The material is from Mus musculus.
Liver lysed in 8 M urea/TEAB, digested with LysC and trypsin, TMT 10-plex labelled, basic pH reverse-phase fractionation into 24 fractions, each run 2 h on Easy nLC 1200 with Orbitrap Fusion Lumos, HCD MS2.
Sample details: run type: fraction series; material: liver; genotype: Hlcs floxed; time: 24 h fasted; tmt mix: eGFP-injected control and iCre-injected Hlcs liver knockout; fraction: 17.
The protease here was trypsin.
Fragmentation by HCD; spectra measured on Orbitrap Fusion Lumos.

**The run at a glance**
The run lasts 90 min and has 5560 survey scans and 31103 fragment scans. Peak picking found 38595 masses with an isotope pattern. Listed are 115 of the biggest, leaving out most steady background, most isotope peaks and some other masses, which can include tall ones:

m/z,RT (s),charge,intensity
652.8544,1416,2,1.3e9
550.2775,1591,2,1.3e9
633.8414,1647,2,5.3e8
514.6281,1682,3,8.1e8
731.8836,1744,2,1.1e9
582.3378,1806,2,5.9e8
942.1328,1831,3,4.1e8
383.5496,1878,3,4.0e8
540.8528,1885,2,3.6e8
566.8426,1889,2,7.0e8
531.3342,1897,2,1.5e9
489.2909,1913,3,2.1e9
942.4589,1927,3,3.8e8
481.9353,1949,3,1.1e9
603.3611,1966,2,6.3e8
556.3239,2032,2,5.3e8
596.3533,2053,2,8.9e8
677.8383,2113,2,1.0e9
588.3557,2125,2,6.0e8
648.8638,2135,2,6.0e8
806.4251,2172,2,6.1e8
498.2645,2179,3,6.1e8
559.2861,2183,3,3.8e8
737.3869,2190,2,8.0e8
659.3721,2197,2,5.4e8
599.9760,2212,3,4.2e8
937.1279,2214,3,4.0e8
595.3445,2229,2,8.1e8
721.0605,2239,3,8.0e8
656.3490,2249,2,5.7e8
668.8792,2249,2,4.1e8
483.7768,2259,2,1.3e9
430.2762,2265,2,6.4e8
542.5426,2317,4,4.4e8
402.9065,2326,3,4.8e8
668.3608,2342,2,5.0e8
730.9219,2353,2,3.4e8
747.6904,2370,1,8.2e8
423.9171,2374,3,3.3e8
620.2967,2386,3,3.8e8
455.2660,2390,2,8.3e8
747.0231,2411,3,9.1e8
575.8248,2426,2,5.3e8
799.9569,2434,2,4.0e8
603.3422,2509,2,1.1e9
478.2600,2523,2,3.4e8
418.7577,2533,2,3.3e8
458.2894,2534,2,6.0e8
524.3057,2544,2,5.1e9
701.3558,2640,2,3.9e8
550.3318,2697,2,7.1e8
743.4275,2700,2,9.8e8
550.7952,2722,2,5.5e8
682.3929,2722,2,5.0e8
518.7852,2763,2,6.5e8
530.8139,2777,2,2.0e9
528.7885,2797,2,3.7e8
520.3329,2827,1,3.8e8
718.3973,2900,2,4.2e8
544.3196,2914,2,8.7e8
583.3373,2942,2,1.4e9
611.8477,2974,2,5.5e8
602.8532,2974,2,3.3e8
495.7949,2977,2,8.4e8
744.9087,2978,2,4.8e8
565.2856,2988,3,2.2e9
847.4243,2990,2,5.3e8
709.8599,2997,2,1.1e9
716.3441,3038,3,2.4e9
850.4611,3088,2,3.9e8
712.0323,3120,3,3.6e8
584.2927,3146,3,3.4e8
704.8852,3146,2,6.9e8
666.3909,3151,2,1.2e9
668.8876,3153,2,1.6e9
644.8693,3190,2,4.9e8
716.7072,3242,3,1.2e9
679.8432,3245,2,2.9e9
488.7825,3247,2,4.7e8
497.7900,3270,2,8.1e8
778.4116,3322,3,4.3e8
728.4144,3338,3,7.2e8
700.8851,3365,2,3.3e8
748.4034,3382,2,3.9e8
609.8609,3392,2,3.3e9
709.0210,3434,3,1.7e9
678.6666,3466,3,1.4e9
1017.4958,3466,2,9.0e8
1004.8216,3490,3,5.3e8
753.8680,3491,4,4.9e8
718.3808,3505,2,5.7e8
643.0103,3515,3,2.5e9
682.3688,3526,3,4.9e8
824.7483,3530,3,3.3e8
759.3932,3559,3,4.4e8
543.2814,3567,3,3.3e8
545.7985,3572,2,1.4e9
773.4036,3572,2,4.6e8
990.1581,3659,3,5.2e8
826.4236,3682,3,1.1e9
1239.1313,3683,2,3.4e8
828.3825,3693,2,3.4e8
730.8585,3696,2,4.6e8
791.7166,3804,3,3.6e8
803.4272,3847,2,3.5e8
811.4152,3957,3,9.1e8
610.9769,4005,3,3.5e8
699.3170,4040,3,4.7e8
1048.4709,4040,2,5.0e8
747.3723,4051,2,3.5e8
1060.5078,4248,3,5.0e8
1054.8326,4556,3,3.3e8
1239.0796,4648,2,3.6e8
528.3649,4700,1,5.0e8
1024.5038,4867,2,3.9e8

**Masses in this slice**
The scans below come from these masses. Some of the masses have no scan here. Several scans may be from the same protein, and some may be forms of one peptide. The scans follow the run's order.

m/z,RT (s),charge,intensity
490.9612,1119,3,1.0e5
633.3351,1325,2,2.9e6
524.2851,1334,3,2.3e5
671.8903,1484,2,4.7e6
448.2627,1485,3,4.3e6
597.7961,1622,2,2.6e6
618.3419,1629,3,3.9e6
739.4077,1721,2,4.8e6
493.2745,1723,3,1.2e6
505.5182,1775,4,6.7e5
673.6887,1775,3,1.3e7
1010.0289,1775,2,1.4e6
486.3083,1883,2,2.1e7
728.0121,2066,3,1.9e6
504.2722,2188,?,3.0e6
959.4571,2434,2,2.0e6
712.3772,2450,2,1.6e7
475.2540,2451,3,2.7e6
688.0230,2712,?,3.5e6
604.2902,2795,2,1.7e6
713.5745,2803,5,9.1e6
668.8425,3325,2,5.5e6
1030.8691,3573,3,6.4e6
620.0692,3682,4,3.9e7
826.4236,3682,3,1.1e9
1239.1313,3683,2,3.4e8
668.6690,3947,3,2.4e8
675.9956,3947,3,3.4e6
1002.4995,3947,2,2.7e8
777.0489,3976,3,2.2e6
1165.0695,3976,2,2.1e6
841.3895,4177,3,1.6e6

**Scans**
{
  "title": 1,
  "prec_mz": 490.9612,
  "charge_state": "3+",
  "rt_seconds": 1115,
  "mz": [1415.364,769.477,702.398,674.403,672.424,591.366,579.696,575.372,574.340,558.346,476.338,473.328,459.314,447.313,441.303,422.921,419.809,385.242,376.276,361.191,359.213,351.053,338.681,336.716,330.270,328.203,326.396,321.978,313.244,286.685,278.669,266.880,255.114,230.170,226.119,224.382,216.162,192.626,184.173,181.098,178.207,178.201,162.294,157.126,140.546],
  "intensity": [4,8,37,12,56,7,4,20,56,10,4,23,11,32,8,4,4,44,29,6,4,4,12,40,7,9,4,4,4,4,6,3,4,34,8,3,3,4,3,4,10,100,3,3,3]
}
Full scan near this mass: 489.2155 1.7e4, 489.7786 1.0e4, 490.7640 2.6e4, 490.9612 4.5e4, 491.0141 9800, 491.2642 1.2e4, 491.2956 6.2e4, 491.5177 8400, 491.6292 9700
Proposed sequence: K(+229.16)TDQPPQAK(+229.16)
Match probability: 95%
Protein: Heat shock 70 kDa protein 4 (Hspa4, Q61316)
Peak labels:
226.119  internal-QP
230.170  tag ion
278.669  b3-H2O 2+
328.203  y4-NH3 2+
330.270  a1
336.716  y4 2+
376.276  y1
385.242  y5 2+
441.303  b2-H2O
447.313  y2
459.314  b2
558.346  y3-NH3
574.340  b3
575.372  y3
672.424  y4
674.403  a4
702.398  b4
769.477  y5

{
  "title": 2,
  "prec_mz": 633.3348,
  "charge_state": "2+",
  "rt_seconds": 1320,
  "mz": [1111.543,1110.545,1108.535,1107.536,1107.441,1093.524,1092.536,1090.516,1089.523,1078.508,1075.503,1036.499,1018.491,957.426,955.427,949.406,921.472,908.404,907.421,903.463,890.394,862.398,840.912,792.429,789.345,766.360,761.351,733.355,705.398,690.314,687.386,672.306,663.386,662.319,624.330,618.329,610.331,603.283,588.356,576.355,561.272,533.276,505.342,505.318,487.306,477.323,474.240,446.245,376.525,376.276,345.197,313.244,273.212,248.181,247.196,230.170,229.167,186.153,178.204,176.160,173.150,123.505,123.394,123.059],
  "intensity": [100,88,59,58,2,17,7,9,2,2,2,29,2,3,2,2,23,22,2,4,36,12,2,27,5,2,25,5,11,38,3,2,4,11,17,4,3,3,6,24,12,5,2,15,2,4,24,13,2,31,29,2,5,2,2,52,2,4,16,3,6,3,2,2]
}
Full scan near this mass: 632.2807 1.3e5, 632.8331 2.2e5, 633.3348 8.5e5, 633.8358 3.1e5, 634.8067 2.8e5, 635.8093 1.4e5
Proposed sequence: (+229.16)-DESEAEK(+229.16)
Match probability: 99%
Protein: Protein RCC2 (Rcc2, Q8BK67)
Peak labels:
230.170  tag ion
345.197  b1
376.276  y1
446.245  a2
474.240  b2
487.306  y2-H2O
505.318  y2
533.276  a3
561.272  b3
576.355  y3
624.330  prec-H2O 2+
662.319  a4
672.306  b4-H2O
687.386  y4-H2O
690.314  b4
705.398  y4
733.355  a5
761.351  b5
792.429  y5
862.398  a6
890.394  b6
903.463  y6-H2O
921.472  y6

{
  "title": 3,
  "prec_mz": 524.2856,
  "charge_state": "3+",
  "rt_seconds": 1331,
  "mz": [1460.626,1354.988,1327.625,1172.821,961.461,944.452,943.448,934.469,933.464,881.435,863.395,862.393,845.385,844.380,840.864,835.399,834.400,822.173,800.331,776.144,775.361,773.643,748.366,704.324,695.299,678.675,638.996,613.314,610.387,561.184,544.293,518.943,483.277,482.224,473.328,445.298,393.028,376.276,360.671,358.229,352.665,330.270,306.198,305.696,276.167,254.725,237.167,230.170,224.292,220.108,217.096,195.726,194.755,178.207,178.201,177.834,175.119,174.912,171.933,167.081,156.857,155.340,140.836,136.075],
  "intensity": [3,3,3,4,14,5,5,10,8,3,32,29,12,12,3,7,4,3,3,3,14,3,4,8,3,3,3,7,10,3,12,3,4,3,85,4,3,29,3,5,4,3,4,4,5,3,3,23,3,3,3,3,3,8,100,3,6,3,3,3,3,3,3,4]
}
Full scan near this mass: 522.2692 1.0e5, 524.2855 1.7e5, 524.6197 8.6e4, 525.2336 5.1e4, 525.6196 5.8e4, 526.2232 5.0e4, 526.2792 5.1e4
Proposed sequence: (+229.16)-QGEC(+57.02)ASVHPK(+229.16)
Match probability: 99%
Protein: Semaphorin-4B (Sema4b, Q62179)
Peak labels:
230.170  tag ion
237.167  y2 2+
305.696  y3 2+
358.229  b1
376.276  y1
473.328  y2
544.293  b3
610.387  y3
704.324  b4
775.361  b5
834.400  a6
844.380  b6-H2O
845.385  b6-H2O iso1
862.393  b6
933.464  a7
943.448  b7-H2O
944.452  b7-H2O iso1
961.461  b7

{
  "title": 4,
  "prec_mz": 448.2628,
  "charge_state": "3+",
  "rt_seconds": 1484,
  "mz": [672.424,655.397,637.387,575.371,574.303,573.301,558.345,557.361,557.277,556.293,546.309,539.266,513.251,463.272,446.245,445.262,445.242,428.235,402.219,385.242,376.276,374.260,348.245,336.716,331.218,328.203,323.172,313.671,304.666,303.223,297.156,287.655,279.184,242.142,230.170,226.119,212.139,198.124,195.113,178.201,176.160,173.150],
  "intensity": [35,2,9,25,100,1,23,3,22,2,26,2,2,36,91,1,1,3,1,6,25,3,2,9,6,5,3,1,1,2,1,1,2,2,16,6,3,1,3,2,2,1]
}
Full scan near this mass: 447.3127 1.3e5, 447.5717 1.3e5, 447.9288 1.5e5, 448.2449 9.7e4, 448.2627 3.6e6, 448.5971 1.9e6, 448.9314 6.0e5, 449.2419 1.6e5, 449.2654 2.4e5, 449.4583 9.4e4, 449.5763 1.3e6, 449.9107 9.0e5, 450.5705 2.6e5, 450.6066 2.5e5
Compared with scan 1, the neutral mass is about 128.10 Da lighter. Shared peaks include that scan's y1, y3, y4, y4 2+ and y5 2+. Moved by the same mass: that scan's b2 to 331.218 (b1 here), b3 to 446.245 (b2 here), b4 to 574.303 (b3 here).
Proposed sequence: (+229.16)-TDQPPQAK(+229.16)
Match probability: 99%
Protein: Heat shock 70 kDa protein 4 (Hspa4, Q61316)
Peak labels:
195.113  internal-PP
198.124  internal-QP-CO
226.119  internal-QP
230.170  tag ion
297.156  internal-PQA
303.223  a1
323.172  internal-QPP
328.203  y4-NH3 2+
331.218  b1
336.716  y4 2+
376.276  y1
385.242  y5 2+
428.235  b2-H2O
446.245  b2
546.309  a3
556.293  b3-H2O
557.277  b3-NH3
557.361  y3-H2O
558.345  y3-NH3
574.303  b3
575.371  y3
655.397  y4-NH3
672.424  y4

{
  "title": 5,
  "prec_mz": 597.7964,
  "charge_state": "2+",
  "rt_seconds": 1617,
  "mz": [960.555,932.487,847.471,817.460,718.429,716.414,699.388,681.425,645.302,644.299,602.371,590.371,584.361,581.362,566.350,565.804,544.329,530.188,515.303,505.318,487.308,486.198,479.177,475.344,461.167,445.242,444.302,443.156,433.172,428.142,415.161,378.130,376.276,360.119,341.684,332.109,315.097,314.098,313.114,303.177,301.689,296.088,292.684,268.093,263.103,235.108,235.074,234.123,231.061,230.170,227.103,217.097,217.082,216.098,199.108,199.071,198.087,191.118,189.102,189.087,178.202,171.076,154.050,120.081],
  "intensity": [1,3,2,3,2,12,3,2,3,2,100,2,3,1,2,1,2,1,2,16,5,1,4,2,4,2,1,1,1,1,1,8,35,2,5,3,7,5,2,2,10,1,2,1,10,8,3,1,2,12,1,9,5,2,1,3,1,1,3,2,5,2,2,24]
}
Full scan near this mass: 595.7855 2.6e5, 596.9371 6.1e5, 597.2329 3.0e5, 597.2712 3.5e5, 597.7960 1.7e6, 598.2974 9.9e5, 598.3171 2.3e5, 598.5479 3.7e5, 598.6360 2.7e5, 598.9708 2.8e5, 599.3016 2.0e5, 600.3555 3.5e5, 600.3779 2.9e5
Proposed sequence: FDDTNPEK(+229.16)
Match probability: 99%
Protein: Bifunctional glutamate/proline--tRNA ligase (Eprs1, Q8CGC7) (or a close relative)
Peak labels:
120.081  imm(F)
189.087  internal-DT-CO
198.087  internal-TN-H2O
199.071  internal-DT-H2O
199.108  internal-PE-CO
216.098  internal-TN
217.082  internal-DT
227.103  internal-PE
230.170  tag ion
231.061  internal-DD
235.108  a2
263.103  b2
314.098  internal-DDT-H2O
332.109  internal-DDT
360.119  b3-H2O
376.276  y1
378.130  b3
461.167  b4-H2O
479.177  b4
487.308  y2-H2O
505.318  y2
584.361  y3-H2O
602.371  y3
699.388  y4-NH3
716.414  y4
817.460  y5
932.487  y6

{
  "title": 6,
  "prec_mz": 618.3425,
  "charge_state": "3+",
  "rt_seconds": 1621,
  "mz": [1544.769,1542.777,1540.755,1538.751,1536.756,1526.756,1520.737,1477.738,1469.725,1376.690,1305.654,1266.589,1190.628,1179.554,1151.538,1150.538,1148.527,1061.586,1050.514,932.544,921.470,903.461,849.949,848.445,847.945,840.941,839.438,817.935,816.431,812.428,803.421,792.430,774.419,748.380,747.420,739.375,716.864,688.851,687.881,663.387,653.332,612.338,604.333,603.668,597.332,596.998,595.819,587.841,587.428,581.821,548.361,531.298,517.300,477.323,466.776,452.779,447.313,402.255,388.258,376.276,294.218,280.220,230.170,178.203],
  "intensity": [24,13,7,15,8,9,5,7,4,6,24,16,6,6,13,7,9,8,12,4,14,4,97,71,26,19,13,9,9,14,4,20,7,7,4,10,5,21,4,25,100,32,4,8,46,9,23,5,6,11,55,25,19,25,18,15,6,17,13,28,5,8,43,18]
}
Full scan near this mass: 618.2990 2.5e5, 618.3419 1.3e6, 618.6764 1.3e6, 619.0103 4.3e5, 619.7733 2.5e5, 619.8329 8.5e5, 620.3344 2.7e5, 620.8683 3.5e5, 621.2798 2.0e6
Proposed sequence: (+229.16)-K(+229.16)SEEEEDATK(+229.16)
Match probability: 99%
Protein: RNA 3'-terminal phosphate cyclase (RtcA, Q9D7H3)
Peak labels:
230.170  tag ion
294.218  b1 2+
376.276  y1
402.255  b3 2+
466.776  b4 2+
477.323  y2
531.298  b5 2+
548.361  y3
587.428  b1
595.819  b6 2+
612.338  prec-H2O 3+
653.332  b7 2+
663.387  y4
688.851  b8 2+
739.375  b9 2+
774.419  y5-H2O
792.430  y5
903.461  y6-H2O
921.470  y6
932.544  b4
1050.514  y7
1061.586  b5
1179.554  y8
1190.628  b6
1266.589  y9
1305.654  b7
1376.690  b8
1477.738  b9

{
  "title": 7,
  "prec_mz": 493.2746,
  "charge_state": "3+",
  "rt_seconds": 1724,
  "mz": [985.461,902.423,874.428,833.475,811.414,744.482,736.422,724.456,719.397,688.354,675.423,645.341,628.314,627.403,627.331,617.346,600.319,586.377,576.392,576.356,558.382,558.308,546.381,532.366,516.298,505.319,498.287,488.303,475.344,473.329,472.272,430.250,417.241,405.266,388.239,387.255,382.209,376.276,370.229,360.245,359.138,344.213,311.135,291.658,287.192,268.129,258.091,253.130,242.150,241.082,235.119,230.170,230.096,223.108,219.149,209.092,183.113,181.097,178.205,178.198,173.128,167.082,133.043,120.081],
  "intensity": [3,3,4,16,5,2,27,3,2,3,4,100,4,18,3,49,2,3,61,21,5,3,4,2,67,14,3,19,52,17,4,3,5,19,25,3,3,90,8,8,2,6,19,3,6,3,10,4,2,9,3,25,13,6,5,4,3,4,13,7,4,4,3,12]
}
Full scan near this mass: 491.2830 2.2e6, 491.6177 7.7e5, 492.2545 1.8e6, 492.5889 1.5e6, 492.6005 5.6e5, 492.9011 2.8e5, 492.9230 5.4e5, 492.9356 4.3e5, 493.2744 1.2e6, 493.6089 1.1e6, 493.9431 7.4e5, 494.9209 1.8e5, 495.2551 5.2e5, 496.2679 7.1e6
Proposed sequence: (+229.16)-GTQEPC(+57.02)TVK(+229.16)
Match probability: 90%
Protein: Nicotinate phosphoribosyltransferase (Naprt, Q8CC86)
Peak labels:
133.043  imm(C(cam))
230.096  internal-PC(+57.02)-CO
230.170  tag ion
258.091  internal-PC(+57.02)
287.192  b1
359.138  internal-PC(+57.02)T
360.245  a2
370.229  b2-H2O
376.276  y1
388.239  b2
417.241  y5 2+
475.344  y2
488.303  a3
498.287  b3-H2O
516.298  b3
558.382  y3-H2O
576.392  y3
617.346  a4
627.331  b4-H2O
628.314  b4-NH3
645.341  b4
719.397  y4-NH3
736.422  y4
833.475  y5
874.428  a6
902.423  b6
985.461  b7-H2O

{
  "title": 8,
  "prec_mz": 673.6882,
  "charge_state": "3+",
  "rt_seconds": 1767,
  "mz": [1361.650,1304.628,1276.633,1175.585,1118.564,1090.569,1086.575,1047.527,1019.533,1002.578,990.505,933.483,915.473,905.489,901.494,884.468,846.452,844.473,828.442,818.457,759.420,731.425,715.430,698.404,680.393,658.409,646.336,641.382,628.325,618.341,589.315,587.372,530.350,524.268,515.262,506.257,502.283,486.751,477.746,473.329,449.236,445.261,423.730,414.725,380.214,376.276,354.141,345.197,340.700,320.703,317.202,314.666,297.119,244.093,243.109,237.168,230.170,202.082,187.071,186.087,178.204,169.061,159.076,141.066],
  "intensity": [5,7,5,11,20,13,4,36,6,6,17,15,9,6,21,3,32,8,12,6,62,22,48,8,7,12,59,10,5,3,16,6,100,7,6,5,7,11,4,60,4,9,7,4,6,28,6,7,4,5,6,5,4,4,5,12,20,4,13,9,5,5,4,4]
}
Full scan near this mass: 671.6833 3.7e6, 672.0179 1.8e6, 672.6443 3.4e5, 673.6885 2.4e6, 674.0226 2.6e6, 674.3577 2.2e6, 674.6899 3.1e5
Proposed sequence: (+229.16)-SQGSGLSSGGAGEGQGPK(+229.16)
Match probability: 99%
Protein: Bifunctional glutamate/proline--tRNA ligase (Eprs1, Q8CGC7)
Peak labels:
159.076  internal-GE-CO
169.061  internal-GE-H2O
186.087  internal-QG
187.071  internal-GE
202.082  internal-GSG
230.170  tag ion
237.168  y2 2+
243.109  internal-GQG
244.093  internal-GEG
317.202  b1
376.276  y1
445.261  b2
473.329  y2
502.283  b3
530.350  y3
589.315  b4
618.341  a5
628.325  b5-H2O
641.382  y4-NH3
646.336  b5
658.409  y4
698.404  y5-NH3
715.430  y5
731.425  a6
759.420  b6
818.457  a7
828.442  b7-H2O
844.473  y6
846.452  b7
884.468  y7-NH3
901.494  y7
905.489  a8
915.473  b8-H2O
933.483  b8
990.505  b9
1019.533  a10
1047.527  b10
1086.575  y10
1090.569  a11
1118.564  b11
1175.585  b12
1276.633  a13
1304.628  b13
1361.650  b14

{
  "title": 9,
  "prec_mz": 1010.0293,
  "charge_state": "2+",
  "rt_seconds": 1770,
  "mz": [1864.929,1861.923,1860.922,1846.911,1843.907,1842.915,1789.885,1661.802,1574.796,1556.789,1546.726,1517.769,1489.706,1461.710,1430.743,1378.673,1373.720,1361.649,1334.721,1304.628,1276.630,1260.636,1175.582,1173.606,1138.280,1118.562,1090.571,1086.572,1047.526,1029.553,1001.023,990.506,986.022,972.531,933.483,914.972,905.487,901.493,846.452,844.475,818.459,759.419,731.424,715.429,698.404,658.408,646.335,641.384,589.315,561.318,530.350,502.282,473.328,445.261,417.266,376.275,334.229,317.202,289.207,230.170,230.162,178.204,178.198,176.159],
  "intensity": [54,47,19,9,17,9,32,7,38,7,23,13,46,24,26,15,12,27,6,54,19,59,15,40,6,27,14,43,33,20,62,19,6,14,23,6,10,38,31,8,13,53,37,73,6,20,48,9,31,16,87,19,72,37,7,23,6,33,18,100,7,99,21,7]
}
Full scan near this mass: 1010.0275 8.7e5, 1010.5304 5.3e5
Same neutral mass as scan 8, in a different charge state and at about the same time. The peaks in common include that scan's y1, y2, y3, y4, y5, y6, y7 and y10.
Proposed sequence: (+229.16)-SQGSGLSSGGAGEGQGPK(+229.16)
Match probability: 99%
Protein: Bifunctional glutamate/proline--tRNA ligase (Eprs1, Q8CGC7)
Peak labels:
230.170  tag ion
289.207  a1
317.202  b1
376.275  y1
417.266  a2
445.261  b2
473.328  y2
502.282  b3
530.350  y3
561.318  a4
589.315  b4
641.384  y4-NH3
646.335  b5
658.408  y4
698.404  y5-NH3
715.429  y5
731.424  a6
759.419  b6
818.459  a7
844.475  y6
846.452  b7
901.493  y7
905.487  a8
933.483  b8
972.531  y8
990.506  b9
1001.023  prec-H2O 2+
1029.553  y9
1047.526  b10
1086.572  y10
1090.571  a11
1118.562  b11
1173.606  y11
1175.582  b12
1260.636  y12
1276.630  a13
1304.628  b13
1361.649  b14
1373.720  y13
1430.743  y14
1461.710  a15
1489.706  b15
1517.769  y15
1546.726  b16
1556.789  y16-H2O
1574.796  y16

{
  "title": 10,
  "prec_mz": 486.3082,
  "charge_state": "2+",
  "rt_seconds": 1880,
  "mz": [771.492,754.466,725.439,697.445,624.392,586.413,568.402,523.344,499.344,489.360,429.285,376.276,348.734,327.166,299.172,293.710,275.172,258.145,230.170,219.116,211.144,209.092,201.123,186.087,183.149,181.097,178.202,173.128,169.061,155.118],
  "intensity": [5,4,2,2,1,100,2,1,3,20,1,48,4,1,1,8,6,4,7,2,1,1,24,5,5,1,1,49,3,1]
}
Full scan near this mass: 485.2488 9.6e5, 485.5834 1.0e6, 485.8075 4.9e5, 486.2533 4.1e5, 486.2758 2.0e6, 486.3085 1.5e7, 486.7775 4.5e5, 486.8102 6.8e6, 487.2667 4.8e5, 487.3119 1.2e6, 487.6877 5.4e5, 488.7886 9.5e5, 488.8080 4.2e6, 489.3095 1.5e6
Proposed sequence: SLGQPIK(+229.16)
Match probability: 98%
Protein: Heat shock 70 kDa protein 4 (Hspa4, Q61316)
Peak labels:
173.128  a2
183.149  internal-PI-CO
186.087  internal-GQ
201.123  b2
211.144  internal-PI
230.170  tag ion
258.145  b3
299.172  internal-LGQ
376.276  y1
489.360  y2
568.402  y3-H2O
586.413  y3
697.445  y4-NH3
754.466  y5-NH3
771.492  y5

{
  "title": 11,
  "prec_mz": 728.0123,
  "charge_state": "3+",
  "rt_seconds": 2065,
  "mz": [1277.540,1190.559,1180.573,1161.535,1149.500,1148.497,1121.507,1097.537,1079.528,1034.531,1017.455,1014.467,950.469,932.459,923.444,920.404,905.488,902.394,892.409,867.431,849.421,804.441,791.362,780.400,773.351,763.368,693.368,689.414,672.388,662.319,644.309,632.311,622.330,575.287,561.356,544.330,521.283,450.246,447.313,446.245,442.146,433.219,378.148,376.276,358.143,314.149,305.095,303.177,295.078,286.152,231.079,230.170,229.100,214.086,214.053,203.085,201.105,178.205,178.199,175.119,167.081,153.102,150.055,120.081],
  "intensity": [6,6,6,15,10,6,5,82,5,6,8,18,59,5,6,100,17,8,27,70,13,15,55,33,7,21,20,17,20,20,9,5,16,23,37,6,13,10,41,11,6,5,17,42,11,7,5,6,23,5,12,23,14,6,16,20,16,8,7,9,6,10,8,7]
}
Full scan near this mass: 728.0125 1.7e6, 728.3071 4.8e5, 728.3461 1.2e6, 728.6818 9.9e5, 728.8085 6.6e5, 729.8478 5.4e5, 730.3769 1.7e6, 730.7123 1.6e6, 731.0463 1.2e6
Proposed sequence: (+229.16)-SEESEEPMETDQNAK(+229.16)
Match probability: 99%
Protein: Heat shock 70 kDa protein 4 (Hspa4, Q61316)
Peak labels:
230.170  tag ion
358.143  internal-EPM
376.276  y1
446.245  b2
447.313  y2
544.330  y3-NH3
561.356  y3
575.287  b3
644.309  b4-H2O
662.319  b4
672.388  y4-NH3
689.414  y4
763.368  a5
773.351  b5-H2O
791.362  b5
804.441  y5
892.409  a6
902.394  b6-H2O
905.488  y6
920.404  b6
1017.455  b7
1034.531  y7
1148.497  b8
1277.540  b9

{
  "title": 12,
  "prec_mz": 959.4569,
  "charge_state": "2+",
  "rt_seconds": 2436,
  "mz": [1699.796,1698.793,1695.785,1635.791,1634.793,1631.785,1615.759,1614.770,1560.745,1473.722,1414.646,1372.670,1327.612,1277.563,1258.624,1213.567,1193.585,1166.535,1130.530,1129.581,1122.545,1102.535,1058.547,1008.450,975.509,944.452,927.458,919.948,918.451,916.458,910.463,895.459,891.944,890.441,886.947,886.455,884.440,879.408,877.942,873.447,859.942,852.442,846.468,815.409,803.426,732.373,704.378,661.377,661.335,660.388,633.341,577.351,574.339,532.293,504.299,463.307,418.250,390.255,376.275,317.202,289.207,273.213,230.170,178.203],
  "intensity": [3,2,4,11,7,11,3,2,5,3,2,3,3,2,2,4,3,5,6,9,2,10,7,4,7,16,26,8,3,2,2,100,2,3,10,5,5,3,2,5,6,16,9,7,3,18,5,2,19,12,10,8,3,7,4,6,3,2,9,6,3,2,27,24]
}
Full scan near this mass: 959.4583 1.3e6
Proposed sequence: (+229.16)-STNEAM(+15.99)EWM(+15.99)NSK(+229.16)
Match probability: 99%
Protein: Heat shock 70 kDa protein 4 (Hspa4, Q61316)
Peak labels:
230.170  tag ion
289.207  a1
317.202  b1
376.275  y1
390.255  a2
418.250  b2
463.307  y2
504.299  a3
532.293  b3
577.351  y3
633.341  a4
660.388  y4-CH4SO
661.335  b4
704.378  a5
732.373  b5
815.409  b6-CH4SO
846.468  y5-CH4SO
879.408  b6
910.463  y5
927.458  prec-CH4SO 2+
944.452  b7-CH4SO
975.509  y6-CH4SO
1008.450  b7
1122.545  y7-CH4SO
1130.530  b8-CH4SO
1193.585  y8-CH4SO
1277.563  b9-CH4SO

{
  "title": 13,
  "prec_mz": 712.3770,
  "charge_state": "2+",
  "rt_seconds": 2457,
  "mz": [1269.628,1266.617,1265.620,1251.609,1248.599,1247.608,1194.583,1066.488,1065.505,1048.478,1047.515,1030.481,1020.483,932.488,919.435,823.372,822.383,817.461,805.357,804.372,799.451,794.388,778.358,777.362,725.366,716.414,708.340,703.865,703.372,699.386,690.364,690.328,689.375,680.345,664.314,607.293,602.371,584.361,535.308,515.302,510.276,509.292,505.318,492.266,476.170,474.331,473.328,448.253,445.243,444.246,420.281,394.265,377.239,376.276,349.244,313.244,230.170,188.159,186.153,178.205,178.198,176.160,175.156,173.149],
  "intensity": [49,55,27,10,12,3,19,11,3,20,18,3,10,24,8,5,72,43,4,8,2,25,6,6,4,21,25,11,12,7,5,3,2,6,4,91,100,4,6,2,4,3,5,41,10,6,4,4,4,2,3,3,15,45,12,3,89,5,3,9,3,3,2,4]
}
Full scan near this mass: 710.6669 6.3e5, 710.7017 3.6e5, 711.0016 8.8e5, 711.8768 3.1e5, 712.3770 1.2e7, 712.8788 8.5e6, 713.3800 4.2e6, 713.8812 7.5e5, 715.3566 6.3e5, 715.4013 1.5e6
Compared with scan 5, the neutral mass is about 229.16 Da heavier. The peaks in common include scan 5's y1, y2, y3, y4, y5 and y6. Moved by the same mass: that scan's b2 to 492.266, b3 to 607.293, b4 to 708.340.
Proposed sequence: (+229.16)-FDDTNPEK(+229.16)
Match probability: 99%
Protein: Bifunctional glutamate/proline--tRNA ligase (Eprs1, Q8CGC7) (or a close relative)
Peak labels:
230.170  tag ion
349.244  a1
376.276  y1
377.239  b1
492.266  b2
505.318  y2
584.361  y3-H2O
602.371  y3
607.293  b3
680.345  a4
690.328  b4-H2O
699.386  y4-NH3
703.372  prec-H2O 2+
703.865  prec-NH3 2+
708.340  b4
716.414  y4
794.388  a5
799.451  y5-H2O
804.372  b5-H2O
805.357  b5-NH3
817.461  y5
822.383  b5
919.435  b6
932.488  y6
1020.483  a7
1047.515  y7
1048.478  b7

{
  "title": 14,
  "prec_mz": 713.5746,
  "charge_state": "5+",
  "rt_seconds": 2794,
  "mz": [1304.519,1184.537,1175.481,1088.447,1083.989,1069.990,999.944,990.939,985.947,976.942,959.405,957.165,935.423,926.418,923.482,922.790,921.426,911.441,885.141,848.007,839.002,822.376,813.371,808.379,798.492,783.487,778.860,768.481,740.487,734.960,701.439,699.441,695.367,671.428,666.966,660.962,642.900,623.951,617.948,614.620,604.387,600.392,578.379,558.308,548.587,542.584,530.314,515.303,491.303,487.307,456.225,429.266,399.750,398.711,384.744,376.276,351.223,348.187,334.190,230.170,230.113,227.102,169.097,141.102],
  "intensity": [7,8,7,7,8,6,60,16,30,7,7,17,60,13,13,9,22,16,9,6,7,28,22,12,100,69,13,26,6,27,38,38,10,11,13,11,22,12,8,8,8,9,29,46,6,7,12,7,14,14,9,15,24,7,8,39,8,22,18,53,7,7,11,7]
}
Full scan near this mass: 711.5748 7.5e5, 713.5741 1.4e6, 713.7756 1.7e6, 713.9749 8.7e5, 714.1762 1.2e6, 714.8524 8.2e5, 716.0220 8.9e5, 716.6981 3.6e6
Proposed sequence: (+229.16)-AQEHTDTGDRSESPEEPALEK(+229.16)PPLDK(+229.16)
Match probability: 99%
Protein: Torsin-1A-interacting protein 2 (Tor1aip2, Q8BYU6)
Peak labels:
141.102  internal-PA-CO
169.097  internal-PA
227.102  internal-PE
230.170  tag ion
348.187  b4 2+
351.223  y4 2+
376.276  y1
398.711  b5 2+
399.750  y5 2+
429.266  b2
456.225  b6 2+
487.307  internal-EK(+229.16)
491.303  y2
530.314  a3
548.587  b13 3+
558.308  b3
578.379  y6 2+
600.392  internal-LEK(+229.16)
604.387  y3
623.951  b15 3+
642.900  y7 2+
666.966  b16 3+
671.428  internal-ALEK(+229.16)
695.367  b4
699.441  y8 2+
701.439  y4
734.960  y9 2+
768.481  internal-PALEK(+229.16)
778.860  b12 2+
783.487  y10 2+
798.492  y5
813.371  b13-H2O 2+
822.376  b13 2+
839.002  y11-H2O 2+
848.007  y11 2+
885.141  y20 3+
911.441  b6
922.790  b21 3+
923.482  y21 3+
926.418  b15-H2O 2+
935.423  b15 2+
957.165  y22 3+
990.939  b16-H2O 2+
999.944  b16 2+
1083.989  b18 2+
1184.537  b9

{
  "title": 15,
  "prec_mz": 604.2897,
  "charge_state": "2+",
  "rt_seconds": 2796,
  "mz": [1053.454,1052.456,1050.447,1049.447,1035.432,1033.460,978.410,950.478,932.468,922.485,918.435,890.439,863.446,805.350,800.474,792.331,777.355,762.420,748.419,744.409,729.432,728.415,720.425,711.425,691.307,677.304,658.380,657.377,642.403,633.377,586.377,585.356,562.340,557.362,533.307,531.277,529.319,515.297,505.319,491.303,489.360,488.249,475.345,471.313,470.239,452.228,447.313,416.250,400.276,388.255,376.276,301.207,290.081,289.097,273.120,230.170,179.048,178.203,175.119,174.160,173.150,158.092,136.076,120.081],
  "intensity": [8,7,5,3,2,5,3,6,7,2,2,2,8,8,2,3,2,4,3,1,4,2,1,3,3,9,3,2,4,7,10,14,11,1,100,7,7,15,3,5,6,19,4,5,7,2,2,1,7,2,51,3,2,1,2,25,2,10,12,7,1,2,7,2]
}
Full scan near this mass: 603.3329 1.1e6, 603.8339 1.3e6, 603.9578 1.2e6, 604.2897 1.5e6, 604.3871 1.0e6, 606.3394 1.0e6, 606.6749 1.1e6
Proposed sequence: (+229.16)-WDC(+57.02)NLDR
Match probability: 90%
Protein: P2X purinoceptor 4 (P2rx4, Q9JJX6)
Peak labels:
158.092  y1-NH3
175.119  y1
230.170  tag ion
273.120  y2-NH3
388.255  a1
416.250  b1
531.277  b2
677.304  y5
691.307  b3
777.355  a4
792.331  y6
805.350  b4
890.439  a5
918.435  b5
1033.460  b6

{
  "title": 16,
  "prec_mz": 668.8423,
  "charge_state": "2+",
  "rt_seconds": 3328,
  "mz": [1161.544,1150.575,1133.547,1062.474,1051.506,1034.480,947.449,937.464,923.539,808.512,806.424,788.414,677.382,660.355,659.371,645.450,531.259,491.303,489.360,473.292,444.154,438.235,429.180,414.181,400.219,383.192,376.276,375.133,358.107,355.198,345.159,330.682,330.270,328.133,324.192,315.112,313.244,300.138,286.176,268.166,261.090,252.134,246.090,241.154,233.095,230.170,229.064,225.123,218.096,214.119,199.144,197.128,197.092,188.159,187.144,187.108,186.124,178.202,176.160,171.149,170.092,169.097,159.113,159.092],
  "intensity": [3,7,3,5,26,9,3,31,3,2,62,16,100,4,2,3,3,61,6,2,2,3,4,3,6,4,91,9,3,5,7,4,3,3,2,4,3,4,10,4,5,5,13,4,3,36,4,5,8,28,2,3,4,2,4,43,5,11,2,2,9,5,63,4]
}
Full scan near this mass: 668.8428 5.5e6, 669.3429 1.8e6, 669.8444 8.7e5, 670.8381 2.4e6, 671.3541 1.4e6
Proposed sequence: SVVNMEWDK(+229.16)
Match probability: 99%
Protein: Bifunctional glutamate/proline--tRNA ligase (Eprs1, Q8CGC7)
Peak labels:
159.092  imm(W)
159.113  a2
169.097  b2-H2O
171.149  internal-VV-CO
186.124  internal-VN-CO
187.108  b2
199.144  internal-VV
214.119  internal-VN
218.096  internal-NM-CO
230.170  tag ion
233.095  internal-ME-CO
246.090  internal-NM
261.090  internal-ME
268.166  b3-H2O
286.176  b3
345.159  internal-VNM
375.133  internal-NME
376.276  y1
383.192  b4-NH3
400.219  b4
473.292  y2-H2O
491.303  y2
531.259  b5
659.371  y3-H2O
660.355  y3-NH3
677.382  y3
788.414  y4-H2O
806.424  y4
937.464  y5
1034.480  y6-NH3
1051.506  y6
1133.547  y7-NH3
1150.575  y7

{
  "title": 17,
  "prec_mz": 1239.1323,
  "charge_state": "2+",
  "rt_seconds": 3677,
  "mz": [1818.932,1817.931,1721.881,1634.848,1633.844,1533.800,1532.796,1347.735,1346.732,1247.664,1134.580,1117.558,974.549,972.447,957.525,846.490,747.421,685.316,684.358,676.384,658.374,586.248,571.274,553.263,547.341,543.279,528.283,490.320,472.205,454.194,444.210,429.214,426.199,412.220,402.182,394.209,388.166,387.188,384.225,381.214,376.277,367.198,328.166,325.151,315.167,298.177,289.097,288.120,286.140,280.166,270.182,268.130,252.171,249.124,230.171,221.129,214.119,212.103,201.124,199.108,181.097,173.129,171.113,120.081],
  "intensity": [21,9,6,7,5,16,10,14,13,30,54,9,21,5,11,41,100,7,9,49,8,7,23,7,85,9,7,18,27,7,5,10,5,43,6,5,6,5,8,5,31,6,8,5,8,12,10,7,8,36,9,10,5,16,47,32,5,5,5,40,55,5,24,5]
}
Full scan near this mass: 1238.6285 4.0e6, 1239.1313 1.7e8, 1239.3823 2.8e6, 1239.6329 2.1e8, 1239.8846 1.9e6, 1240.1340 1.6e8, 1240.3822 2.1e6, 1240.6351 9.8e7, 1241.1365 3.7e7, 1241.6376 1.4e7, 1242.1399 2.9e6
Proposed sequence: TFPTVNPSTGEVIC(+57.02)QVAEGNK(+229.16)
Match probability: 99%
Protein: Aldehyde dehydrogenase, mitochondrial (Aldh2, P47738)
Peak labels:
120.081  imm(F)
171.113  internal-VA
173.129  internal-TV-CO
181.097  internal-PT-H2O
199.108  internal-PT
201.124  internal-TV
212.103  internal-NP
214.119  internal-VN
221.129  a2
230.171  tag ion
249.124  b2
268.130  internal-PST-H2O
280.166  internal-PTV-H2O
286.140  internal-PST
288.120  internal-TGE
289.097  internal-C(+57.02)Q
298.177  internal-PTV
315.167  internal-TVN
328.166  b3-H2O
376.277  y1
387.188  internal-TGEV
388.166  internal-C(+57.02)QV
402.182  internal-IC(+57.02)Q
412.220  internal-PTVN
429.214  b4-H2O
472.205  internal-PSTGE
490.320  y2
528.283  b5-H2O
547.341  y3
571.274  internal-PSTGEV
658.374  y4-H2O
676.384  y4
747.421  y5
846.490  y6
957.525  y7-NH3
974.549  y7
1117.558  y8-NH3
1134.580  y8
1247.664  y9
1346.732  y10
1347.735  y10 iso1
1532.796  y12
1533.800  y12 iso1
1633.844  y13
1634.848  y13 iso1
1817.931  y15

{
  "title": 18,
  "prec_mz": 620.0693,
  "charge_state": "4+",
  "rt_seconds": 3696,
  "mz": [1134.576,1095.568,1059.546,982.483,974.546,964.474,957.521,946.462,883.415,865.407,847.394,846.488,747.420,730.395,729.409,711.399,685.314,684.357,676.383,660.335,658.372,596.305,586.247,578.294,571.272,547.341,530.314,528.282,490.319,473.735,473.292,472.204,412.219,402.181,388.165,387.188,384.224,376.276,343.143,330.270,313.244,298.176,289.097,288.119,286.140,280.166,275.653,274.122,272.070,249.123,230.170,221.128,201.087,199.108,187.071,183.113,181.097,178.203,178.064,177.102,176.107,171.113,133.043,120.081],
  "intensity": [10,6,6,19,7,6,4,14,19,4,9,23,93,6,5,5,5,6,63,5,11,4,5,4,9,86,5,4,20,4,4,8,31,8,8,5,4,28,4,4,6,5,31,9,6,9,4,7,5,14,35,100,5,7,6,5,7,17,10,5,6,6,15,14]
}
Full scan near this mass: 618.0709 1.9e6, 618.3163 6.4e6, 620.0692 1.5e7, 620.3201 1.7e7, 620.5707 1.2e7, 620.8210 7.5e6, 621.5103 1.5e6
The same neutral mass as scan 17, in a different charge state and at about the same time. Recurring here: that scan's y1, y2, y3, y4, y5, y6, y7 and y8.
Proposed sequence: TFPTVNPSTGEVIC(+57.02)QVAEGNK(+229.16)
Match probability: 99%
Protein: Aldehyde dehydrogenase, mitochondrial (Aldh2, P47738)
Peak labels:
120.081  imm(F)
133.043  imm(C(cam))
171.113  internal-VA
181.097  internal-PT-H2O
187.071  internal-GE
199.108  internal-PT
201.087  internal-AE
221.128  a2
230.170  tag ion
249.123  b2
274.122  internal-IC(+57.02)
280.166  internal-PTV-H2O
286.140  internal-PST
288.119  internal-TGE
289.097  internal-C(+57.02)Q
298.176  internal-PTV
376.276  y1
387.188  internal-TGEV
388.165  internal-C(+57.02)QV
402.181  internal-IC(+57.02)Q
412.219  internal-PTVN
472.204  internal-PSTGE
473.292  y2-NH3
490.319  y2
528.282  b5-H2O
530.314  y3-NH3
547.341  y3
571.272  internal-PSTGEV
596.305  internal-PTVNPS
658.372  y4-H2O
660.335  b6
676.383  y4
729.409  y5-H2O
730.395  y5-NH3
747.420  y5
846.488  y6
957.521  y7-NH3
974.546  y7
1134.576  y8

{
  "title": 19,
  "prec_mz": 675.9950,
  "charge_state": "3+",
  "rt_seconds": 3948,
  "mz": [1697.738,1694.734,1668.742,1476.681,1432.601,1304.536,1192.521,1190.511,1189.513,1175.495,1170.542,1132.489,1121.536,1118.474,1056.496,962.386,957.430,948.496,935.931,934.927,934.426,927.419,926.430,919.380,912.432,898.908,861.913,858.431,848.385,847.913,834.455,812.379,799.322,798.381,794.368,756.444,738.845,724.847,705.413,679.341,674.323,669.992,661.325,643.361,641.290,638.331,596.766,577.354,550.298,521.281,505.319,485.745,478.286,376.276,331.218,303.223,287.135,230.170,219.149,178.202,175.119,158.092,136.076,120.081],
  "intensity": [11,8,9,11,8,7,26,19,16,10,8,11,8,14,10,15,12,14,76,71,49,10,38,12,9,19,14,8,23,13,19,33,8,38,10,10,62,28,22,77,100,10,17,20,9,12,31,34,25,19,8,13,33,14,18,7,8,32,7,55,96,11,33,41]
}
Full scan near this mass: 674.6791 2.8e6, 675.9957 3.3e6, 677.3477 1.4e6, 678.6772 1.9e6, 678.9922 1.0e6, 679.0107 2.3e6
Proposed sequence: no reliable match

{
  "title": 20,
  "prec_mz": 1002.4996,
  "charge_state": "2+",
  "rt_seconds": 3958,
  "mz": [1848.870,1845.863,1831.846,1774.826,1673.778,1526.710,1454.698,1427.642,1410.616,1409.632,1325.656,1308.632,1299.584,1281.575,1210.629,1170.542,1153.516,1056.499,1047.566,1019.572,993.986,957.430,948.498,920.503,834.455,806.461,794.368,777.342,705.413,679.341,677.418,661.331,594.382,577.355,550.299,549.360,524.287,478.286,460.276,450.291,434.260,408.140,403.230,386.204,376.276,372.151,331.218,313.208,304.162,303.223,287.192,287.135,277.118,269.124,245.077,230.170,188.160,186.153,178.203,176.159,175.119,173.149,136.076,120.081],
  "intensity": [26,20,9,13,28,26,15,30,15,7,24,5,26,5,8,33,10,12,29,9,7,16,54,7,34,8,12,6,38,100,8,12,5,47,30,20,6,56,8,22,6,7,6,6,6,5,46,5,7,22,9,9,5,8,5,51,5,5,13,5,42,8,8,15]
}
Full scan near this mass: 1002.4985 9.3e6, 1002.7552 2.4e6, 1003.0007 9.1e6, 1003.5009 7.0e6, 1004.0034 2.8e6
Proposed sequence: (+229.16)-TFVQENVYDEFVER
Match probability: 99%
Protein: Aldehyde dehydrogenase, mitochondrial (Aldh2, P47738)
Peak labels:
120.081  imm(F)
136.076  imm(Y)
175.119  y1
230.170  tag ion
245.077  internal-DE
277.118  internal-EF
287.135  y2-NH3
303.223  a1
304.162  y2
331.218  b1
372.151  internal-QEN
386.204  y3-NH3
403.230  y3
408.140  internal-YDE
450.291  a2
460.276  b2-H2O
478.286  b2
549.360  a3
550.299  y4
577.355  b3
661.331  y5-H2O
677.418  a4
679.341  y5
705.413  b4
777.342  y6-NH3
794.368  y6
806.461  a5
834.455  b5
920.503  a6
948.498  b6
957.430  y7
993.986  prec-NH3 2+
1019.572  a7
1047.566  b7
1056.499  y8
1153.516  y9-NH3
1170.542  y9
1210.629  b8
1281.575  y10-H2O
1299.584  y10
1308.632  b9-NH3
1325.656  b9
1409.632  y11-H2O
1410.616  y11-NH3
1427.642  y11
1454.698  b10
1526.710  y12
1673.778  y13

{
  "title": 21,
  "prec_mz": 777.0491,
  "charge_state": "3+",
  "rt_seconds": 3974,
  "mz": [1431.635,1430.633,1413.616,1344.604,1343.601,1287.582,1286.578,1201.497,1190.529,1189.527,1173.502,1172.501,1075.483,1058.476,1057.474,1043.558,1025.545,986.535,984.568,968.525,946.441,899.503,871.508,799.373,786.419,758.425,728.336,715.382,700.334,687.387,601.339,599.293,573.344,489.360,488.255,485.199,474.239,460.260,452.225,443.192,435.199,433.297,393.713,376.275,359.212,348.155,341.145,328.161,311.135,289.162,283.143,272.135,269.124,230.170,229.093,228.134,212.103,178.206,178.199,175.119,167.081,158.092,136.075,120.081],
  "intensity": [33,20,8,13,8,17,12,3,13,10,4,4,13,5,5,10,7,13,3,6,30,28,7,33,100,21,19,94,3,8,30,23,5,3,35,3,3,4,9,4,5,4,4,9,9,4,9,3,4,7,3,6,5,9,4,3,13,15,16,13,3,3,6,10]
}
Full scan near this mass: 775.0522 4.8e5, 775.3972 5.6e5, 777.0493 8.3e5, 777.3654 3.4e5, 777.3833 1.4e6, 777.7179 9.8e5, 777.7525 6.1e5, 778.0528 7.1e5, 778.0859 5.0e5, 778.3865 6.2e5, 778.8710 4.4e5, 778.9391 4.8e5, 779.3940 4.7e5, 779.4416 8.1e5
Proposed sequence: (+229.16)-EELNAISGPNEFAEFYNR
Match probability: 99%
Protein: Splicing factor 3A subunit 3 (Sf3a3, Q9D554)
Peak labels:
120.081  imm(F)
136.075  imm(Y)
158.092  y1-NH3
175.119  y1
212.103  internal-PN
228.134  internal-LN
230.170  tag ion
269.124  internal-GPN
272.135  y2-NH3
289.162  y2
341.145  internal-PNE
348.155  internal-EFA
359.212  b1
435.199  y3-NH3
452.225  y3
460.260  a2
488.255  b2
573.344  a3
599.293  y4
601.339  b3
687.387  a4
715.382  b4
728.336  y5
758.425  a5
786.419  b5
799.373  y6
871.508  a6
899.503  b6
946.441  y7
968.525  b7-H2O
986.535  b7
1025.545  b8-H2O
1043.558  b8
1057.474  y8-H2O
1058.476  y8-H2O iso1
1075.483  y8
1172.501  y9-NH3
1173.502  y9-NH3 iso1
1189.527  y9
1190.529  y9 iso1
1286.578  y10
1287.582  y10 iso1
1343.601  y11
1413.616  y12-NH3
1430.633  y12
1431.635  y12 iso1

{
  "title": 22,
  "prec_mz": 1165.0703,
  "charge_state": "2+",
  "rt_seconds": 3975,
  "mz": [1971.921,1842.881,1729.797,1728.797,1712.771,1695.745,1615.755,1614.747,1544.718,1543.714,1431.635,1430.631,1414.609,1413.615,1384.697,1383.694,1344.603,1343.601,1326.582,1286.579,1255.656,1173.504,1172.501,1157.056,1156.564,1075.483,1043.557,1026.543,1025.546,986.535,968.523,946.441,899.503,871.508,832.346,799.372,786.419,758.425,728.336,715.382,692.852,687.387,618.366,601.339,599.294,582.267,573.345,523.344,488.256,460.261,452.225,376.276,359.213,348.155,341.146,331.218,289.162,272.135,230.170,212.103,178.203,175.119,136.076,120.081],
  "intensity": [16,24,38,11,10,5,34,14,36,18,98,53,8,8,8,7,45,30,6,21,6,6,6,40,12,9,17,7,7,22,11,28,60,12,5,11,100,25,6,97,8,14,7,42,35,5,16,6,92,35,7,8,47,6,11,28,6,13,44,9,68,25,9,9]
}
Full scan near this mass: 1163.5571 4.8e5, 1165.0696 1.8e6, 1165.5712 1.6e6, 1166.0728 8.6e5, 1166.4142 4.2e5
The same neutral mass as scan 21, in a different charge state and at about the same time. Recurring here: scan 21's y4, y5, y6, y7, y8, y10, y11 and y12.
Proposed sequence: (+229.16)-EELNAISGPNEFAEFYNR
Match probability: 99%
Protein: Splicing factor 3A subunit 3 (Sf3a3, Q9D554)
Peak labels:
120.081  imm(F)
136.076  imm(Y)
175.119  y1
212.103  internal-PN
230.170  tag ion
272.135  y2-NH3
289.162  y2
331.218  a1
341.146  internal-PNE
348.155  internal-EFA
359.213  b1
452.225  y3
460.261  a2
488.256  b2
573.345  a3
582.267  y4-NH3
599.294  y4
601.339  b3
687.387  a4
715.382  b4
728.336  y5
758.425  a5
786.419  b5
799.372  y6
871.508  a6
899.503  b6
946.441  y7
968.523  b7-H2O
986.535  b7
1025.546  b8-H2O
1026.543  b8-H2O iso1
1043.557  b8
1075.483  y8
1156.564  prec-NH3 2+
1172.501  y9-NH3
1173.504  y9-NH3 iso1
1286.579  y10
1326.582  y11-NH3
1343.601  y11
1344.603  y11 iso1
1383.694  b11
1384.697  b11 iso1
1413.615  y12-NH3
1414.609  y12-NH3 iso1
1430.631  y12
1543.714  y13
1614.747  y14
1728.797  y15

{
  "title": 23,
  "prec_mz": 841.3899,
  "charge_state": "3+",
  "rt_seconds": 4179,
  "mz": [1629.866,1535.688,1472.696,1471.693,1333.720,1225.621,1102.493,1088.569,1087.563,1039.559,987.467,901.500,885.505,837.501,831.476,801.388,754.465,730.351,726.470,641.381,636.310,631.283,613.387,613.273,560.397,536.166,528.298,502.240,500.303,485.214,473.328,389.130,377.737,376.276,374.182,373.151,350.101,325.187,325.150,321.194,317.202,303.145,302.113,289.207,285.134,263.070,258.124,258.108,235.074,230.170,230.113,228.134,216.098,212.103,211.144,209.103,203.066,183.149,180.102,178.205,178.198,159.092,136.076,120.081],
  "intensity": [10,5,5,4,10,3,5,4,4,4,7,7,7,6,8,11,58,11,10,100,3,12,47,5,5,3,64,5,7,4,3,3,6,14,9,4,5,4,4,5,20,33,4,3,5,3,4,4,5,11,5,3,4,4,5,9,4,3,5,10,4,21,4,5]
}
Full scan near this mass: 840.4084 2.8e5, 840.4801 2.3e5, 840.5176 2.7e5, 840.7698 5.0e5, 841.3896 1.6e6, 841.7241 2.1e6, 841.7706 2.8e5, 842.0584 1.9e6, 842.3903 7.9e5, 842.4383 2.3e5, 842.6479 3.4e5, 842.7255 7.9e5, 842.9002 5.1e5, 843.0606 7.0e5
Proposed sequence: (+229.16)-SPNIIMSDADM(+15.99)DWAVEQAHF
Match probability: 95%
Protein: Aldehyde dehydrogenase, mitochondrial (Aldh2, P47738)
Peak labels:
120.081  imm(F)
159.092  imm(W)
203.066  internal-SD
209.103  internal-AH
212.103  internal-PN
228.134  internal-NI
230.113  internal-EQ-CO
230.170  tag ion
235.074  internal-DM(+15.99)-CO
258.108  internal-EQ
258.124  internal-WA
263.070  internal-DM(+15.99)
285.134  y2-H2O
289.207  a1
302.113  internal-DW
303.145  y2
317.202  b1
325.187  internal-PNI
373.151  internal-DWA
374.182  y3
389.130  internal-SDAD
485.214  y4-NH3
500.303  a3
502.240  y4
528.298  b3
613.273  y5-H2O
613.387  a4
631.283  y5
641.381  b4
726.470  a5
730.351  y6
754.465  b5
801.388  y7
885.505  b6
987.467  y8
1087.563  b8
1088.569  b8 iso1
1102.493  y9
1471.693  b12-CH4SO
1472.696  b12-CH4SO iso1
1535.688  b12

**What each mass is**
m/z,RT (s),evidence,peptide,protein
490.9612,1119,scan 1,K(+229.16)TDQPPQAK(+229.16),Hspa4
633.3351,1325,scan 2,(+229.16)-DESEAEK(+229.16),Rcc2
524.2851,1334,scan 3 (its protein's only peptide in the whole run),(+229.16)-QGEC(+57.02)ASVHPK(+229.16),Sema4b (rests on one peptide)
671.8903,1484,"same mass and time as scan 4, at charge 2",(+229.16)-TDQPPQAK(+229.16),Hspa4
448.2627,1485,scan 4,(+229.16)-TDQPPQAK(+229.16),Hspa4
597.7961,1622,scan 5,FDDTNPEK(+229.16),Eprs1 (or a close relative)
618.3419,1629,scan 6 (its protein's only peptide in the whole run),(+229.16)-K(+229.16)SEEEEDATK(+229.16),RtcA (rests on one peptide)
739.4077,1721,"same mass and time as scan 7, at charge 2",(+229.16)-GTQEPC(+57.02)TVK(+229.16),Naprt
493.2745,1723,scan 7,(+229.16)-GTQEPC(+57.02)TVK(+229.16),Naprt
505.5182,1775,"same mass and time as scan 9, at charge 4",(+229.16)-SQGSGLSSGGAGEGQGPK(+229.16),Eprs1
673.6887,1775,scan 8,(+229.16)-SQGSGLSSGGAGEGQGPK(+229.16),Eprs1
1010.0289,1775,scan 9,(+229.16)-SQGSGLSSGGAGEGQGPK(+229.16),Eprs1
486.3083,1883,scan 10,SLGQPIK(+229.16),Hspa4
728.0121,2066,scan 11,(+229.16)-SEESEEPMETDQNAK(+229.16),Hspa4
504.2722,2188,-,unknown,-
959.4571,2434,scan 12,(+229.16)-STNEAM(+15.99)EWM(+15.99)NSK(+229.16),Hspa4
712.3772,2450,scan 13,(+229.16)-FDDTNPEK(+229.16),Eprs1 (or a close relative)
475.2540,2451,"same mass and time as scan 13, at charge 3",(+229.16)-FDDTNPEK(+229.16),Eprs1 (or a close relative)
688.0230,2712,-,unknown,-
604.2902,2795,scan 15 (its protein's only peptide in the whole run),(+229.16)-WDC(+57.02)NLDR,P2rx4 (rests on one peptide)
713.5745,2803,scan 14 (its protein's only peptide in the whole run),(+229.16)-AQEHTDTGDRSESPEEPALEK(+229.16)PPLDK(+229.16),Tor1aip2 (rests on one peptide)
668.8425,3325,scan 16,SVVNMEWDK(+229.16),Eprs1
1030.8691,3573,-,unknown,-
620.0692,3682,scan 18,TFPTVNPSTGEVIC(+57.02)QVAEGNK(+229.16),Aldh2
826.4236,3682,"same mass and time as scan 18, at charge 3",TFPTVNPSTGEVIC(+57.02)QVAEGNK(+229.16),Aldh2
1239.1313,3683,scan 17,TFPTVNPSTGEVIC(+57.02)QVAEGNK(+229.16),Aldh2
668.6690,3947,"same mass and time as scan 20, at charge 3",(+229.16)-TFVQENVYDEFVER,Aldh2
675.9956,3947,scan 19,unknown,-
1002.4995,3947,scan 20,(+229.16)-TFVQENVYDEFVER,Aldh2
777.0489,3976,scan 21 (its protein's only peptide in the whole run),(+229.16)-EELNAISGPNEFAEFYNR,Sf3a3 (rests on one peptide)
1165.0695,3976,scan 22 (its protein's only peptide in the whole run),(+229.16)-EELNAISGPNEFAEFYNR,Sf3a3 (rests on one peptide)
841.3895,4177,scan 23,(+229.16)-SPNIIMSDADM(+15.99)DWAVEQAHF,Aldh2

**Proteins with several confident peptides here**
- Scans 1, 4, 10, 11 and 12: 5 peptides of Heat shock 70 kDa protein 4 (Hspa4, Q61316). These scans cover residues 503-517, 562-570, 681-687 and 738-749 of its 841 residues.
- Scans 5, 8, 9, 13 and 16: 3 peptides of Bifunctional glutamate/proline--tRNA ligase (Eprs1, Q8CGC7). These scans cover residues 236-243, 483-491 and 992-1009 of its 1512 residues. 1 of the peptides could also come from a close relative.
- Scans 17, 18, 20 and 23: 3 peptides of Aldehyde dehydrogenase, mitochondrial (Aldh2, P47738). These scans cover residues 55-75, 292-311 and 327-340 of its 519 residues.